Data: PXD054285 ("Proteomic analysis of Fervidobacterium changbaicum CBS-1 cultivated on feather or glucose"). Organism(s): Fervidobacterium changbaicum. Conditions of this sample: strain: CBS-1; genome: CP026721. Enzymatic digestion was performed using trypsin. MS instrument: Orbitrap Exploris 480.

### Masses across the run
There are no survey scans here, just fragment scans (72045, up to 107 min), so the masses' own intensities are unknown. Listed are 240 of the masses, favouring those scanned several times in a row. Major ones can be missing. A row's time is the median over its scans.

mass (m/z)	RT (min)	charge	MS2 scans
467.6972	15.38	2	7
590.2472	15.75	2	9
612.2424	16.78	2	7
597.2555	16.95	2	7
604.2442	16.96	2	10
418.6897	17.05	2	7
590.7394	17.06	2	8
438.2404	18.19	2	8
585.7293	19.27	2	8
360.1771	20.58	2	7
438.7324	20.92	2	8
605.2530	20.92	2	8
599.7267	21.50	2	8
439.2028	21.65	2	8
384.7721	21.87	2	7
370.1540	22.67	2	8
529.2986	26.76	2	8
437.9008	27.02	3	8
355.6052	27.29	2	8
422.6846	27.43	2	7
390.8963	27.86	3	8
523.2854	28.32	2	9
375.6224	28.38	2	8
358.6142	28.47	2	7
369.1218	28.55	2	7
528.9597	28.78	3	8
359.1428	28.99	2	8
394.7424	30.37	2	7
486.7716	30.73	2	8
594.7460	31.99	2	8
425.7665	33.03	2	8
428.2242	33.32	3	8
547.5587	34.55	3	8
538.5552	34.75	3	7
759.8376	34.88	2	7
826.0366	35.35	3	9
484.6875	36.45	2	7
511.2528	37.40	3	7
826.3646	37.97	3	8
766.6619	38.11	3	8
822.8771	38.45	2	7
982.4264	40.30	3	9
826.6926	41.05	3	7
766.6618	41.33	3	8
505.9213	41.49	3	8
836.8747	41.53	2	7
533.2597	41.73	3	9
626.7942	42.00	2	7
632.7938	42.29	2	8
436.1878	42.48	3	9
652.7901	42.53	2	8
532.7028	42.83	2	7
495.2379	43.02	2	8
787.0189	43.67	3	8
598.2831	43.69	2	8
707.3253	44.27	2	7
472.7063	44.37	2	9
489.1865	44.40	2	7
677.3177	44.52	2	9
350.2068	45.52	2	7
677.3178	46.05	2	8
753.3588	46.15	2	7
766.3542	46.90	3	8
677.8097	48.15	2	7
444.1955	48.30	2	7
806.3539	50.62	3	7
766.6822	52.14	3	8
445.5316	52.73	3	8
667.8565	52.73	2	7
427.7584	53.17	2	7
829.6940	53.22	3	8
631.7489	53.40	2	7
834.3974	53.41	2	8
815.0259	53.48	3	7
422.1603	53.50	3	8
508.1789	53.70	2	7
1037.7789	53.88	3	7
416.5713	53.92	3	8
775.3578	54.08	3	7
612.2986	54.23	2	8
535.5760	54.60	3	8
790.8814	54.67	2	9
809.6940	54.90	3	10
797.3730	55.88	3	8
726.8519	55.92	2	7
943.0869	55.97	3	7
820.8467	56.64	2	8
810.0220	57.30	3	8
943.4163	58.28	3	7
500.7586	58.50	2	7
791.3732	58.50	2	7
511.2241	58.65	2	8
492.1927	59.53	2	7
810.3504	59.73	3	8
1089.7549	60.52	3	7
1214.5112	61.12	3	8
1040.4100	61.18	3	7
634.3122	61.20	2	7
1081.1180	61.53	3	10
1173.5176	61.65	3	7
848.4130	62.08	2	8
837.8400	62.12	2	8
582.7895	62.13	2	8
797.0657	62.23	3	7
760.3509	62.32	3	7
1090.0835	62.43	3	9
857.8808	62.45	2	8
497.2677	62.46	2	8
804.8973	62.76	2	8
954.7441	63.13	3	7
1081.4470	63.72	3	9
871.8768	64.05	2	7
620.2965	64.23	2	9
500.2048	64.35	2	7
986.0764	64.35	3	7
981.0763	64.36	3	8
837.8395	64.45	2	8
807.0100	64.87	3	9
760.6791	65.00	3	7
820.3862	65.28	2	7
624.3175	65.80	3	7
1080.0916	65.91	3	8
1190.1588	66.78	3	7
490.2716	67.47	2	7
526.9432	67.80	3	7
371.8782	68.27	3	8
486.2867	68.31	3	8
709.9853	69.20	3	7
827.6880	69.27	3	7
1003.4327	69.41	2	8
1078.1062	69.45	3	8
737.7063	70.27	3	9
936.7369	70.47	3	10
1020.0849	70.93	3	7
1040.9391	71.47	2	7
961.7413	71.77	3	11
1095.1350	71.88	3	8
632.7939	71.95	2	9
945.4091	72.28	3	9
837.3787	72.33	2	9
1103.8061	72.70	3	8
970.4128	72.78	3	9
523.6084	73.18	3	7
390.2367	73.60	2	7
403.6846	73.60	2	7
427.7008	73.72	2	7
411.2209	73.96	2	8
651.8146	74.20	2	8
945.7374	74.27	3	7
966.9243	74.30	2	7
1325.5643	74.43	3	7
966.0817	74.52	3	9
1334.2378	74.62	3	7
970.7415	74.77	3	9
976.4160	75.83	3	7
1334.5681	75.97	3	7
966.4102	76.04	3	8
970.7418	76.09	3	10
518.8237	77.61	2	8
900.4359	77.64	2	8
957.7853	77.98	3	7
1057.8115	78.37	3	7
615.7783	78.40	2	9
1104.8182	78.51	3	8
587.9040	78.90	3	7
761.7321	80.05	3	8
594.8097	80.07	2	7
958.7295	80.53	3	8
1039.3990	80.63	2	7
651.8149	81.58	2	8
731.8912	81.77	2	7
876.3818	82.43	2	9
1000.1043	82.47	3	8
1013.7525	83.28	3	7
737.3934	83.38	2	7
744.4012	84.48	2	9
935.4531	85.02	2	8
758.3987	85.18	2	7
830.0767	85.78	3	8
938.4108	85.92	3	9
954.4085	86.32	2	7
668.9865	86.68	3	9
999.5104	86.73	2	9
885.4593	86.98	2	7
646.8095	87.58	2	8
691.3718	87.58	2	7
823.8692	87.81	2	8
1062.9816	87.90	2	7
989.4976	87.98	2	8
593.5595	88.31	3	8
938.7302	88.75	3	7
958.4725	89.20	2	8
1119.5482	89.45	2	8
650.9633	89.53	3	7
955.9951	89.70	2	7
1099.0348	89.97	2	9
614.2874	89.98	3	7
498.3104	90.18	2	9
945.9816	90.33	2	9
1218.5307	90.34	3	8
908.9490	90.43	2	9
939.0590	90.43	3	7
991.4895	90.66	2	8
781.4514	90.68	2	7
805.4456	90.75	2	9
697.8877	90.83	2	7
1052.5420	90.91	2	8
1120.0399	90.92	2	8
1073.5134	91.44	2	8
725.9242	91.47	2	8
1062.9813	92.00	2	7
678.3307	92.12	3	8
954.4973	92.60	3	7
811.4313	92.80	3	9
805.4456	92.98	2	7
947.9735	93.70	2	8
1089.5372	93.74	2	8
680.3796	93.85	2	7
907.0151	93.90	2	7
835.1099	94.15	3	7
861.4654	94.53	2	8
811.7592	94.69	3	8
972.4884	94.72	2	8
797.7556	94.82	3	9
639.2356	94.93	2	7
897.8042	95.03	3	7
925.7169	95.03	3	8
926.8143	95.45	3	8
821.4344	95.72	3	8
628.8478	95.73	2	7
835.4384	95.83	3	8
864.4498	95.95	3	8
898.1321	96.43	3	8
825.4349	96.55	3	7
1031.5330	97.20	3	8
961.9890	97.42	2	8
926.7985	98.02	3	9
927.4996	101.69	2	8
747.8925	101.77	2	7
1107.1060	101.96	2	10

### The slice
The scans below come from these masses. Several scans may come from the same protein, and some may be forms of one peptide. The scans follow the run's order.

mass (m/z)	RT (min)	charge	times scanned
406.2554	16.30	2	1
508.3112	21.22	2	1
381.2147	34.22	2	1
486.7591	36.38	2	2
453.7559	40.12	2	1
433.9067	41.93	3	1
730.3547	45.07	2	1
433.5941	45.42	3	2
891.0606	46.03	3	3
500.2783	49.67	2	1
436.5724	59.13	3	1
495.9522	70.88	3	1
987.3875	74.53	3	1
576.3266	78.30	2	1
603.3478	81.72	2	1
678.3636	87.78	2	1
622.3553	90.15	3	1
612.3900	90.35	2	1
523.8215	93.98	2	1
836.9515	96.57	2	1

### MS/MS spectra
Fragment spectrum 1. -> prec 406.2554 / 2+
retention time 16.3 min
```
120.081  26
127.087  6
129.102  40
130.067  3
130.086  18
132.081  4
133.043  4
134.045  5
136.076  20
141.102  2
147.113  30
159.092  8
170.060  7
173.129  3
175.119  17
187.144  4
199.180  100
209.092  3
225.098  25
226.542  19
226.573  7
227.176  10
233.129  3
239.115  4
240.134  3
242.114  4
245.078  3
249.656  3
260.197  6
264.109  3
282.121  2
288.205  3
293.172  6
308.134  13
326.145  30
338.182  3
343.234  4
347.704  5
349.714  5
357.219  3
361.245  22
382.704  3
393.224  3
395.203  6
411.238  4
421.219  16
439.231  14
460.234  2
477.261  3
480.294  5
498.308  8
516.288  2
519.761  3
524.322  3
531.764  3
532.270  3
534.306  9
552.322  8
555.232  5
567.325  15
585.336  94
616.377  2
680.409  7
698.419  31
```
Assignments: a2 (199.180), y5 (585.336), y1-H2O (129.102), y6 (698.419), int SHT (326.145), y1 (147.113), int SH (225.098), y3 (361.245), y1-NH3 (130.086), y5-H2O (567.325), int ISHT (439.231), int SHT-H2O (308.134), b2 (227.176), b5-H2O (534.306), y4 (498.308), y6-H2O (680.409), y2 (260.197), y5++ (293.172), y4-H2O (480.294), y6++ (349.714), int HT (239.115), y3-H2O (343.234), int ISH (338.182), y4++ (249.656)
Rank 1: LISHTIK - high
Source protein: Phosphate acyltransferase (plsX, A0ABX5QQR8)

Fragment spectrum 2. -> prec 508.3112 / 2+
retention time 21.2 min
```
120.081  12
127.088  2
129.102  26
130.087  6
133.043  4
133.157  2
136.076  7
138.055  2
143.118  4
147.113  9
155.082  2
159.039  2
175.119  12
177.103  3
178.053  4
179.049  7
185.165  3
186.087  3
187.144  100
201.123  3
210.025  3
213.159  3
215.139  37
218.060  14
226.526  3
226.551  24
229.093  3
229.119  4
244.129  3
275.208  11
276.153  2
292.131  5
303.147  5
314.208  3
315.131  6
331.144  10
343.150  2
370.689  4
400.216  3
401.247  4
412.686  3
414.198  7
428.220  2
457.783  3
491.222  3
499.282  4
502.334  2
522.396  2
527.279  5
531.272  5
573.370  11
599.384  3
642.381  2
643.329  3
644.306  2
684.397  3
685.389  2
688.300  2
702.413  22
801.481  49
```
Assignments: a2 (187.144), y7 (801.481), b2 (215.139), y1-H2O (129.102), y6 (702.413), y2 (275.208), y5 (573.370), y1 (147.113), int VEAN (414.198), int EAN (315.131), y1-NH3 (130.087), int VE (229.119), y7++ (401.247), int LV-CO (185.165), y8++ (457.783), y6-H2O (684.397), int VE-CO (201.123), int LV (213.159), int AN (186.087), b3 (314.208), y6-NH3 (685.389), y4 (502.334)
Rank 1: TLVEANIKK - high
Source protein: Flagellar secretion chaperone FliS (fliS, A0ABX5QQY0)

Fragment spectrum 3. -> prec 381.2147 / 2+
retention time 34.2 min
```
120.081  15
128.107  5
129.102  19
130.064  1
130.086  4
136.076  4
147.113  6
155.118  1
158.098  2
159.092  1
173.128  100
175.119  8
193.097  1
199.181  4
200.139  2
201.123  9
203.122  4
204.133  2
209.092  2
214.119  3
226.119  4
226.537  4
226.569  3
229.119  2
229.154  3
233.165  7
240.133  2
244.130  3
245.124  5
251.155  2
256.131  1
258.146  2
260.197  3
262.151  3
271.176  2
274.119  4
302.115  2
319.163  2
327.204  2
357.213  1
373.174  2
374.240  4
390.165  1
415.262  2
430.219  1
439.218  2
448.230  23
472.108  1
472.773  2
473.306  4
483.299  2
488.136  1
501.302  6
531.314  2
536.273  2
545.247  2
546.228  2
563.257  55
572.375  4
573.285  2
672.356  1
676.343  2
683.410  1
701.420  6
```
Assignments: y1-H2O (129.102), y1 (147.113), a2 (203.122), y1-NH3 (130.086), y5 (531.314), y2 (204.133), y3 (319.163)
Rank 1: MVLVDGK - fairly high
Source protein: Single-stranded DNA-binding protein (CBS1_09295, A0AAE6CEF3)

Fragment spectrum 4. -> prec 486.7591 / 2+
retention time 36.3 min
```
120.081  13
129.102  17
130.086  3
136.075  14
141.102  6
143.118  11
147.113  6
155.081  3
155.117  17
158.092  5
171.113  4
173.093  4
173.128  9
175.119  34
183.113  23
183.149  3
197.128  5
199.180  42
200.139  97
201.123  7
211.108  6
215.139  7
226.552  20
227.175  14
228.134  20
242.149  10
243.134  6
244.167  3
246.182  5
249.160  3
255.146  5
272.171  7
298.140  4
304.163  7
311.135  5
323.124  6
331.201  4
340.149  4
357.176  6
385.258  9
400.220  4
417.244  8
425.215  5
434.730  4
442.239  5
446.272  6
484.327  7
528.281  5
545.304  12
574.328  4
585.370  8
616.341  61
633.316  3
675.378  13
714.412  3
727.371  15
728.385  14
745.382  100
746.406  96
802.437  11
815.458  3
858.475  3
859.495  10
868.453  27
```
Assignments: y6 (745.382), a2 (200.139), y5 (616.341), y1 (175.119), b2 (228.134), y6-H2O (727.371), y4 (545.304), int QL (242.149), y3 (417.244), int LE-CO (215.139), y2 (304.163), b3 (357.176), int LE (243.134), b2-NH3 (211.108), y1-NH3 (158.092), y4-NH3 (528.281), y3-NH3 (400.220), b3-NH3 (340.149), y7 (858.475)
Rank 1: NLEAQLER - high
Source protein: Phosphate acyltransferase (plsX, A0ABX5QQR8)
Another precursor seems to contribute: KGQQLSTETVLPR [z=3] - y2 (272.171), y3 (385.258), b4 (442.239), y4 (484.327), y5 (585.370), y6 (714.412), y7 (815.458)

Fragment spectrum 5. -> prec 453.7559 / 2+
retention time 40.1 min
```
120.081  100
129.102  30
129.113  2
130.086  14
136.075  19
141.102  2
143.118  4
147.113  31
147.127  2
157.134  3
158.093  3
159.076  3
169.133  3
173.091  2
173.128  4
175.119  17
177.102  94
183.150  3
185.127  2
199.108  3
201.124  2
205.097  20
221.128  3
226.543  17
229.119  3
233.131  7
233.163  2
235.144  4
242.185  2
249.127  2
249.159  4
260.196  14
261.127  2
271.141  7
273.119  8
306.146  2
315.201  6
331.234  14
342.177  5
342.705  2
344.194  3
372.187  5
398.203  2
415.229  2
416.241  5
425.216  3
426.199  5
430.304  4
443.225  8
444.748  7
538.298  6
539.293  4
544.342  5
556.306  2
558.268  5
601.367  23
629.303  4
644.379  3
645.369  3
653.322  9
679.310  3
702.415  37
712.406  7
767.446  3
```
Assignments: immonium F (120.081), a2 (177.102), y7 (702.415), y1 (147.113), y1-H2O (129.102), y6 (601.367), b2 (205.097), y2 (260.196), y1-NH3 (130.086), y3 (331.234), int TGN (273.119), int GNV (271.141), parent-H2O++ (444.748), int GNVA (342.177), y8-H2O++ (416.241), y5 (544.342), int TGNV (372.187), b6-H2O (558.268), b7-H2O (629.303), y4 (430.304), int AL-CO (157.134), int TG (159.076), y7-H2O++ (342.705), y2-H2O (242.185), b3 (306.146), int AL (185.127)
Rank 1: GFTGNVALK - high
Source protein: Phosphate acyltransferase (plsX, A0ABX5QQR8)

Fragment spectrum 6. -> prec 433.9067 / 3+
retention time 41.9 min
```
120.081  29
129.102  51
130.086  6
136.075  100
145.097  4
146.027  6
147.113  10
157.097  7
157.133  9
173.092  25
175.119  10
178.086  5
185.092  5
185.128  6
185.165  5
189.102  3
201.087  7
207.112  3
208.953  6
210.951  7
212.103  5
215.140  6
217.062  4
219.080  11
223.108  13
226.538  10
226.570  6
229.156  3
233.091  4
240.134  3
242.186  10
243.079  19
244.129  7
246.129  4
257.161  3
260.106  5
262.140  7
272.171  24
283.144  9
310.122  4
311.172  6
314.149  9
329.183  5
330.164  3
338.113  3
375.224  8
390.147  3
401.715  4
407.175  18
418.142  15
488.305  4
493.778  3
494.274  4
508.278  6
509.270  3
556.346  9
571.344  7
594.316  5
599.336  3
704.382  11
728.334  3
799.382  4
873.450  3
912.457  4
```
Assignments: immonium Y (136.075), y1-H2O (129.102), y1 (147.113), a2 (157.133), y1-NH3 (130.086), b2 (185.128), b8 (912.457), y6++ (401.715), y2-H2O (257.161), y7 (873.450), y8++ (493.778)
Rank 1: LAELAHNYLQK - high
Source protein: Single-stranded DNA-binding protein (CBS1_09295, A0AAE6CEF3)

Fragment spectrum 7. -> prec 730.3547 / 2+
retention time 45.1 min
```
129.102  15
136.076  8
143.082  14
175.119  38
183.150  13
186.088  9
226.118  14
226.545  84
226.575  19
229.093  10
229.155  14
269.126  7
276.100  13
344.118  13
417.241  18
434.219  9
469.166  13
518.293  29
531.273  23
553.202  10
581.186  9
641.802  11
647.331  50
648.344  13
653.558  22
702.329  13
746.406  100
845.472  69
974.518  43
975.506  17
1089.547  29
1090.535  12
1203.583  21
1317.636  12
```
Assignments: y6 (746.406), y7 (845.472), y5 (647.331), y8 (974.518), y1 (175.119), y9 (1089.547), y4 (518.293), y10 (1203.583), y3 (417.241), b2 (143.082), int NND (344.118), b5-NH3 (469.166), y11 (1317.636), int NN (229.093), int AN (186.088)
Rank 1: AANNDEVVETIER - high
Source protein: Diguanylate cyclase response regulator (CBS1_01660, A0ABX5QQ65)

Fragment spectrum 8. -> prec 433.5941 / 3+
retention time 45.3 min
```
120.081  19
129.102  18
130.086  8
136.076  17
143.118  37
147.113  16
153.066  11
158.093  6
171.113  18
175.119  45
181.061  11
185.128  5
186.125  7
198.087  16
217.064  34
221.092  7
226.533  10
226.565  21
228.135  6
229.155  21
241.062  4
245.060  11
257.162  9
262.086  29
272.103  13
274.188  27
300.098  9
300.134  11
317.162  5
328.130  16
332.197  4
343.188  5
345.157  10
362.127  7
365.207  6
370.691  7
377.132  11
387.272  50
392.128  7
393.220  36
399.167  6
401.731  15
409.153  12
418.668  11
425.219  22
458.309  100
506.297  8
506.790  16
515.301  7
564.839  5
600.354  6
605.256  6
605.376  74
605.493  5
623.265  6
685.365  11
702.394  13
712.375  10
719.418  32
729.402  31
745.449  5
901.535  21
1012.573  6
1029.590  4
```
Assignments: a2 (143.118), y8 (901.535), b2 (171.113), y1-H2O (129.102), y1 (147.113), y9-NH3++ (506.790), y9-H2O++ (506.297), y1-NH3 (130.086), y9++ (515.301), y11++ (600.354), y9-NH3 (1012.573), y10++ (564.839), y6 (745.449), y9 (1029.590)
Rank 1: VAVQGVEKDLIK - high
Source protein: Phosphate acyltransferase (plsX, A0ABX5QQR8)
Another precursor seems to contribute: M(ox)NFALVR [z=2] - y1 (175.119), b2 (262.086), y2 (274.188), y3 (387.272), b3 (409.153), y4 (458.309), y5 (605.376), y6 (719.418)

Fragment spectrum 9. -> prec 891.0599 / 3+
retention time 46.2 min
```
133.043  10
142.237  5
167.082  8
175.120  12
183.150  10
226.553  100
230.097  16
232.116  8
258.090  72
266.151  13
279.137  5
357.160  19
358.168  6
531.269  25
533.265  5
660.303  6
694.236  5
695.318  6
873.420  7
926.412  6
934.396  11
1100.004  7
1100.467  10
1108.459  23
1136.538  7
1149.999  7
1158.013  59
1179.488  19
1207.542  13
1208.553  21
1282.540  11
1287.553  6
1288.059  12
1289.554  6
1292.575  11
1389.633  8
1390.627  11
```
Assignments: nothing assigned
Rank 1: not identified

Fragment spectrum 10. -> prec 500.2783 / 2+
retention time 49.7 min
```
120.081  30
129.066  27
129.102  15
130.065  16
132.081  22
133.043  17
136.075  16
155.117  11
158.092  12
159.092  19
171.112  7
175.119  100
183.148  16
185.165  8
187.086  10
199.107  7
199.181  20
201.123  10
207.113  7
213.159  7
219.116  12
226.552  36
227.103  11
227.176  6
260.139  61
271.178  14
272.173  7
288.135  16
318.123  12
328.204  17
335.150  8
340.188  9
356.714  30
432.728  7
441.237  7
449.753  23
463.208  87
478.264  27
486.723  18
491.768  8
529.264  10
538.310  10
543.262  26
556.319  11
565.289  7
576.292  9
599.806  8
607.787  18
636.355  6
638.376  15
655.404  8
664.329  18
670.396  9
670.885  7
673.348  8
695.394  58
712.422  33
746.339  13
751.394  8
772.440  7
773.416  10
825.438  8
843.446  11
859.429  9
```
Assignments: nothing assigned
Rank 1: unassigned

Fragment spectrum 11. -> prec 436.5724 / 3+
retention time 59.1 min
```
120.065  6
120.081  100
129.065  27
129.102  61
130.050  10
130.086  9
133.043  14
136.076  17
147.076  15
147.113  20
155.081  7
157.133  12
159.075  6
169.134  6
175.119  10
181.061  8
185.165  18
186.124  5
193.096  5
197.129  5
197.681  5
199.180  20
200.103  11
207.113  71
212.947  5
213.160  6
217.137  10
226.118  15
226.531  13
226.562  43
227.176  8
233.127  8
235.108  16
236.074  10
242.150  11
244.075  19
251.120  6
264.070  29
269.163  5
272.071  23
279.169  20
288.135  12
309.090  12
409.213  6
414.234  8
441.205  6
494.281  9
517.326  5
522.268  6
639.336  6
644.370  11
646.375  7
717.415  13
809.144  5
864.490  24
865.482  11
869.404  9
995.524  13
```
Assignments: immonium F (120.081), y1-H2O (129.102), b2 (129.065), y7 (864.490), y1 (147.113), y6 (717.415), y8 (995.524), b3 (200.103), int GAL (242.150), y1-NH3 (130.086), y5 (646.375), y4 (517.326)
Rank 1: AGALMFAEELKK - high
Source protein: Phosphate acyltransferase (plsX, A0ABX5QQR8)

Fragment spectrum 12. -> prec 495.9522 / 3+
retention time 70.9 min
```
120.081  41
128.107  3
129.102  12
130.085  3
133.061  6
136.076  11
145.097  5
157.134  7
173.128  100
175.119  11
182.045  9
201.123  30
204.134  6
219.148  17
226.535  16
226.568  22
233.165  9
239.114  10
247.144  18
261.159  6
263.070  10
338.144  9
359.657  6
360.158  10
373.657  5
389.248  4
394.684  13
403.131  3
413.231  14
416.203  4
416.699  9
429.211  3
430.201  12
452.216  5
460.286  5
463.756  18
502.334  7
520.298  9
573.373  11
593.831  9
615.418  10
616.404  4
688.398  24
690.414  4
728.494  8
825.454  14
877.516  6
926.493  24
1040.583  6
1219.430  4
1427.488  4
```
Assignments: a2 (173.128), immonium F (120.081), b2 (201.123), y6 (688.398), y8 (926.493), y8++ (463.756), int VF (247.144), int VF-CO (219.148), y7 (825.454), y7++ (413.231), y5 (573.373), y1 (175.119), int TH (239.114), y10++ (593.831), y9++ (520.298), int FI-CO (233.165), int FI (261.159), y4 (460.286), y3 (389.248)
Rank 1: SIVFITHDIATIR - high
Source protein: ABC transporter ATP-binding protein (CBS1_00745, A0ABX5QPR7)

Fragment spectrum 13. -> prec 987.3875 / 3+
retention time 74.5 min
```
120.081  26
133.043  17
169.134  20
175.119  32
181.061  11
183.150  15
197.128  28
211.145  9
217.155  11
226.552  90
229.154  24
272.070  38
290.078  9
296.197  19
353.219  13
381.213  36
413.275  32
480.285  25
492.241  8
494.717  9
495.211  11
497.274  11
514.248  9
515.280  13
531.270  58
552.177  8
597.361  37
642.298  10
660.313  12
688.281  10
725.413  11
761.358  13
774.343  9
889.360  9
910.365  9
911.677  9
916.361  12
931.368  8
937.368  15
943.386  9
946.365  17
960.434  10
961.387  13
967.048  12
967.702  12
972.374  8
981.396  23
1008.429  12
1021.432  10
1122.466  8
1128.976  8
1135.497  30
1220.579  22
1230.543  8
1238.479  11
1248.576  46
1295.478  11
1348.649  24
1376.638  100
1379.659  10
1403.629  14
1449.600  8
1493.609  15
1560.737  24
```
Assignments: nothing assigned
Rank 1: no confident match

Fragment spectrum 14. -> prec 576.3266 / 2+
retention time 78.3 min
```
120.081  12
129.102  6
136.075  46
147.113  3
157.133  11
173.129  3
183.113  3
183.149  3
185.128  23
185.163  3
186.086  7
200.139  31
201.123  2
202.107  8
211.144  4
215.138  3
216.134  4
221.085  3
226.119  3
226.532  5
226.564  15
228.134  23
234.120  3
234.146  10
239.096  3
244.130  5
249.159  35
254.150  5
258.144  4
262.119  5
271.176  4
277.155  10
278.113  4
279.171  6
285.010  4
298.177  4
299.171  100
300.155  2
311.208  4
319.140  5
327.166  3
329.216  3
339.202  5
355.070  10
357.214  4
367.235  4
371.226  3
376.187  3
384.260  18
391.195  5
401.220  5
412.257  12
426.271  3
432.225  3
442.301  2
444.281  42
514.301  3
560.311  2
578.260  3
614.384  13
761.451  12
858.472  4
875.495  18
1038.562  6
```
Assignments: immonium Y (136.075), y4 (444.281), a2 (249.159), y8 (875.495), y6 (614.384), immonium F (120.081), y7 (761.451), y2 (234.146), b2 (277.155), y9 (1038.562), y1-H2O (129.102), int NFG (319.140), b3 (391.195), y2-H2O (216.134), y8-NH3 (858.472), int PLS (298.177), int NFGL (432.225), y3-H2O (329.216), y1 (147.113), b5-NH3 (578.260), y4-H2O (426.271)
Rank 1: IYNFGLPLSK - high
Source protein: Diguanylate cyclase response regulator (CBS1_01660, A0ABX5QQ65)

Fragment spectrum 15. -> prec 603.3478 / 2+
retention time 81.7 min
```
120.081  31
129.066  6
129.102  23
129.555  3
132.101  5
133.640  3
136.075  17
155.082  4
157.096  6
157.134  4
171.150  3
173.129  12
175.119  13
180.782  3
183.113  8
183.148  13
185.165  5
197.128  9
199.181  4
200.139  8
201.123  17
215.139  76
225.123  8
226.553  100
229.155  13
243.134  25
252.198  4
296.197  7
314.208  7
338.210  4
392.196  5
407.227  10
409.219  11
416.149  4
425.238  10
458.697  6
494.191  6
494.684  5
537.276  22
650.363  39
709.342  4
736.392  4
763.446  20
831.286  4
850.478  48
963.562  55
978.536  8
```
Assignments: a2 (215.139), y8 (963.562), y7 (850.478), y5 (650.363), b2 (243.134), y4 (537.276), y6 (763.446), immonium Y (136.075), int LS (201.123), y1 (175.119), int LS-CO (173.129), y3 (409.219), b4-H2O (425.238), b2-H2O (225.123), int LS-H2O (183.113), int ILS-H2O (296.197), int ILS (314.208), y3-NH3 (392.196), b3-H2O (338.210)
Rank 1: EILSLIQYAR - high
Source protein: Diguanylate cyclase response regulator (CBS1_01660, A0ABX5QQ65)

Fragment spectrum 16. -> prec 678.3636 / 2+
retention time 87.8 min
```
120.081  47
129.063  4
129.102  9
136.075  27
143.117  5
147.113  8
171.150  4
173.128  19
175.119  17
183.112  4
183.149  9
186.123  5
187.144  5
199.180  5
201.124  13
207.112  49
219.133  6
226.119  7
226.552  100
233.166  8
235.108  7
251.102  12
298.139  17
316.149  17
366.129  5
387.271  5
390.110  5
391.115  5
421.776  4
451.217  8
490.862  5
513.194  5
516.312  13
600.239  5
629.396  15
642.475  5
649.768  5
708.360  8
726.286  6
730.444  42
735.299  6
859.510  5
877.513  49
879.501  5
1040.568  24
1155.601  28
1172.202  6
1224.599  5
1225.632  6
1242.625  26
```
Assignments: y7 (877.513), immonium F (120.081), y6 (730.444), y9 (1155.601), immonium Y (136.075), y10 (1242.625), y8 (1040.568), a2 (173.128), y1 (175.119), b3 (316.149), b3-H2O (298.139), y5 (629.396), b2 (201.124), y4 (516.312), y7-H2O (859.510), y3 (387.271), int SDYF (513.194), int SDY (366.129), b2-H2O (183.112)
Rank 1: LSDYFTLEIVR - high
Source protein: Phosphate acyltransferase (plsX, A0ABX5QQR8)

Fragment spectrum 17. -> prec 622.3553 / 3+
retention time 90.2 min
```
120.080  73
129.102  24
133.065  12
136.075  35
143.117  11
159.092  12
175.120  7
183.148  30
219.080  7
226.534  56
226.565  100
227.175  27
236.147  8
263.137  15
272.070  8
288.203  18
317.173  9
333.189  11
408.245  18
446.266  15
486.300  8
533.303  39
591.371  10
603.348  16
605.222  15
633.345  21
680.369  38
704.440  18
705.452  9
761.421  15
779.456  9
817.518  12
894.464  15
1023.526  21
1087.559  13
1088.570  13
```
Assignments: y2 (288.203), b6 (704.440), y5 (603.348), y7 (761.421), b7 (817.518), b5 (591.371), y1 (175.120)
Rank 1: NIHLILIGTESALSDLR - fairly high
Source protein: Phosphate acyltransferase (plsX, A0ABX5QQR8)

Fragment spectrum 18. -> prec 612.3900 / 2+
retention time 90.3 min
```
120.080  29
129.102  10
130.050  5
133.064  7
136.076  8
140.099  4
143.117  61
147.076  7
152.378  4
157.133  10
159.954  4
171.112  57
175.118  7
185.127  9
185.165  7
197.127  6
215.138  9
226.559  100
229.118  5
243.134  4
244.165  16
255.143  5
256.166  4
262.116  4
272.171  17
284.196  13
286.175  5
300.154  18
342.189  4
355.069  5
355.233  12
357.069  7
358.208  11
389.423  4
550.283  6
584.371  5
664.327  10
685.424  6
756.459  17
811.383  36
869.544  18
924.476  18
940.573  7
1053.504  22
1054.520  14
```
Assignments: a2 (143.117), b2 (171.112), y8 (869.544), y7 (756.459), y2 (244.165), b3 (284.196), b4 (355.233), y3 (358.208), y1-H2O (129.102), y9 (940.573), y6 (685.424), y5 (584.371), int LAT (286.175), int ALA (256.166)
Rank 1: AVIALATLLNPK - medium; AVIAIATLLNPK - very low
Source protein: ABC transporter ATP-binding protein (CBS1_00745, A0ABX5QPR7)

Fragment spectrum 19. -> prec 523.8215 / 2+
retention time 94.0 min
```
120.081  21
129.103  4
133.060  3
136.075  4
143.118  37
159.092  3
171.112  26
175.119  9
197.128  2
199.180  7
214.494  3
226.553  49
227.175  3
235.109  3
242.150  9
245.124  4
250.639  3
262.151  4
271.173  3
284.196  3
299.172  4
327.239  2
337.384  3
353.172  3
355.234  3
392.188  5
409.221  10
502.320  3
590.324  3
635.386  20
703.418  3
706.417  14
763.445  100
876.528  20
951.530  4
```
Assignments: y7 (763.445), a2 (143.118), b2 (171.112), immonium F (120.081), y5 (635.386), y8 (876.528), y6 (706.417), y3 (409.221), y1 (175.119), int IGA (242.150), int LI-CO (199.180), y3-NH3 (392.188), y2-NH3 (245.124), y2 (262.151), b3 (284.196), int LIGA (355.234), int LI (227.175), int FS (235.109)
Rank 1: GLIGALLFSR - high
Source protein: Phosphate acyltransferase (plsX, A0ABX5QQR8)

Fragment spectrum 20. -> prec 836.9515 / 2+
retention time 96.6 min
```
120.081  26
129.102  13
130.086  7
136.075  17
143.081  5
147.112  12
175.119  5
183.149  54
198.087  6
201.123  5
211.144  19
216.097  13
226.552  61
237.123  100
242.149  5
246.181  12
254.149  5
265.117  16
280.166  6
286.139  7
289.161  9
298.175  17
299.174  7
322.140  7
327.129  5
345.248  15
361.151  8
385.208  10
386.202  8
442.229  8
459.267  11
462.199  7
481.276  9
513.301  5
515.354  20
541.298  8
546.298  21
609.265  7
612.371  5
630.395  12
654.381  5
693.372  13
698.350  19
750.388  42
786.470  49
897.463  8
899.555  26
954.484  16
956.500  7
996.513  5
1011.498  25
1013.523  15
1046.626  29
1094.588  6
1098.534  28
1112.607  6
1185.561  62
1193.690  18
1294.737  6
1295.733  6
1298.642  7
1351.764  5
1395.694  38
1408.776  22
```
Assignments: a2 (237.123), y8 (786.470), y10 (1046.626), y9 (899.555), immonium F (120.081), y14 (1408.776), y5 (515.354), y11 (1193.690), immonium Y (136.075), b2 (265.117), y3 (345.248), y1-H2O (129.102), int GGT (216.097), y1 (147.112), y2 (246.181), int LGVD (385.208), b4-H2O (361.151), b6-H2O (609.265), b3 (322.140), y1-NH3 (130.086), int DGI (286.139), b5-H2O (462.199), y12 iso1 (1295.733), int GGT-H2O (198.087), y12 (1294.737), y6-H2O (612.371), y13 (1351.764)
Rank 1: TYGGTFFLGVDGIVVK - high
Source protein: Phosphate acyltransferase (plsX, A0ABX5QQR8)

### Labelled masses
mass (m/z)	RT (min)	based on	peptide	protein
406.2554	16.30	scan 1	LISHTIK	plsX
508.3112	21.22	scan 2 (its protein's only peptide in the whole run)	TLVEANIKK	fliS (rests on one peptide)
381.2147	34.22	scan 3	MVLVDGK	Single-stranded DNA-binding protein (A0AAE6CEF3)
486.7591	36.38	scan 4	NLEAQLER	plsX
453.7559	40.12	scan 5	GFTGNVALK	plsX
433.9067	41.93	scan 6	LAELAHNYLQK	Single-stranded DNA-binding protein (A0AAE6CEF3)
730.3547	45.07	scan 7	AANNDEVVETIER	Diguanylate cyclase response regulator (A0ABX5QQ65)
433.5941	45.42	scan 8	VAVQGVEKDLIK	plsX
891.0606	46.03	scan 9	no label	-
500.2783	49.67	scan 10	no label	-
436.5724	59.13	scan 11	AGALMFAEELKK	plsX
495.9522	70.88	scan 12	SIVFITHDIATIR	ABC transporter ATP-binding protein (A0ABX5QPR7)
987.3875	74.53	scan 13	no label	-
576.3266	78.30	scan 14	IYNFGLPLSK	Diguanylate cyclase response regulator (A0ABX5QQ65)
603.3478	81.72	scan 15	EILSLIQYAR	Diguanylate cyclase response regulator (A0ABX5QQ65)
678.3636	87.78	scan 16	LSDYFTLEIVR	plsX
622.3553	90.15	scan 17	NIHLILIGTESALSDLR	plsX
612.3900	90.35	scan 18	AVIALATLLNPK (I or L uncertain)	ABC transporter ATP-binding protein (A0ABX5QPR7)
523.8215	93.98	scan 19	GLIGALLFSR	plsX
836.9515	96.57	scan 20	TYGGTFFLGVDGIVVK	plsX

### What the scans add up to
- Scans 1, 4, 5, 8, 11, 16, 17, 19 and 20: 9 peptides of Phosphate acyltransferase (plsX, A0ABX5QQR8). These scans cover residues 20-31, 35-51, 55-65, 228-236, 244-250, 259-268, 281-296 and 312-331 of its 333 residues.
- Scans 3 and 6: 2 peptides of Single-stranded DNA-binding protein (CBS1_09295, A0AAE6CEF3). These scans cover residues 54-64 and 67-73 of its 136 residues.
- Scans 7, 14 and 15: 3 peptides of Diguanylate cyclase response regulator (CBS1_01660, A0ABX5QQ65). These scans cover residues 158-167, 201-210 and 389-401 of its 473 residues.
- Scans 12 and 18: 2 peptides of ABC transporter ATP-binding protein (CBS1_00745, A0ABX5QPR7). These scans cover residues 166-177 and 211-223 of its 331 residues.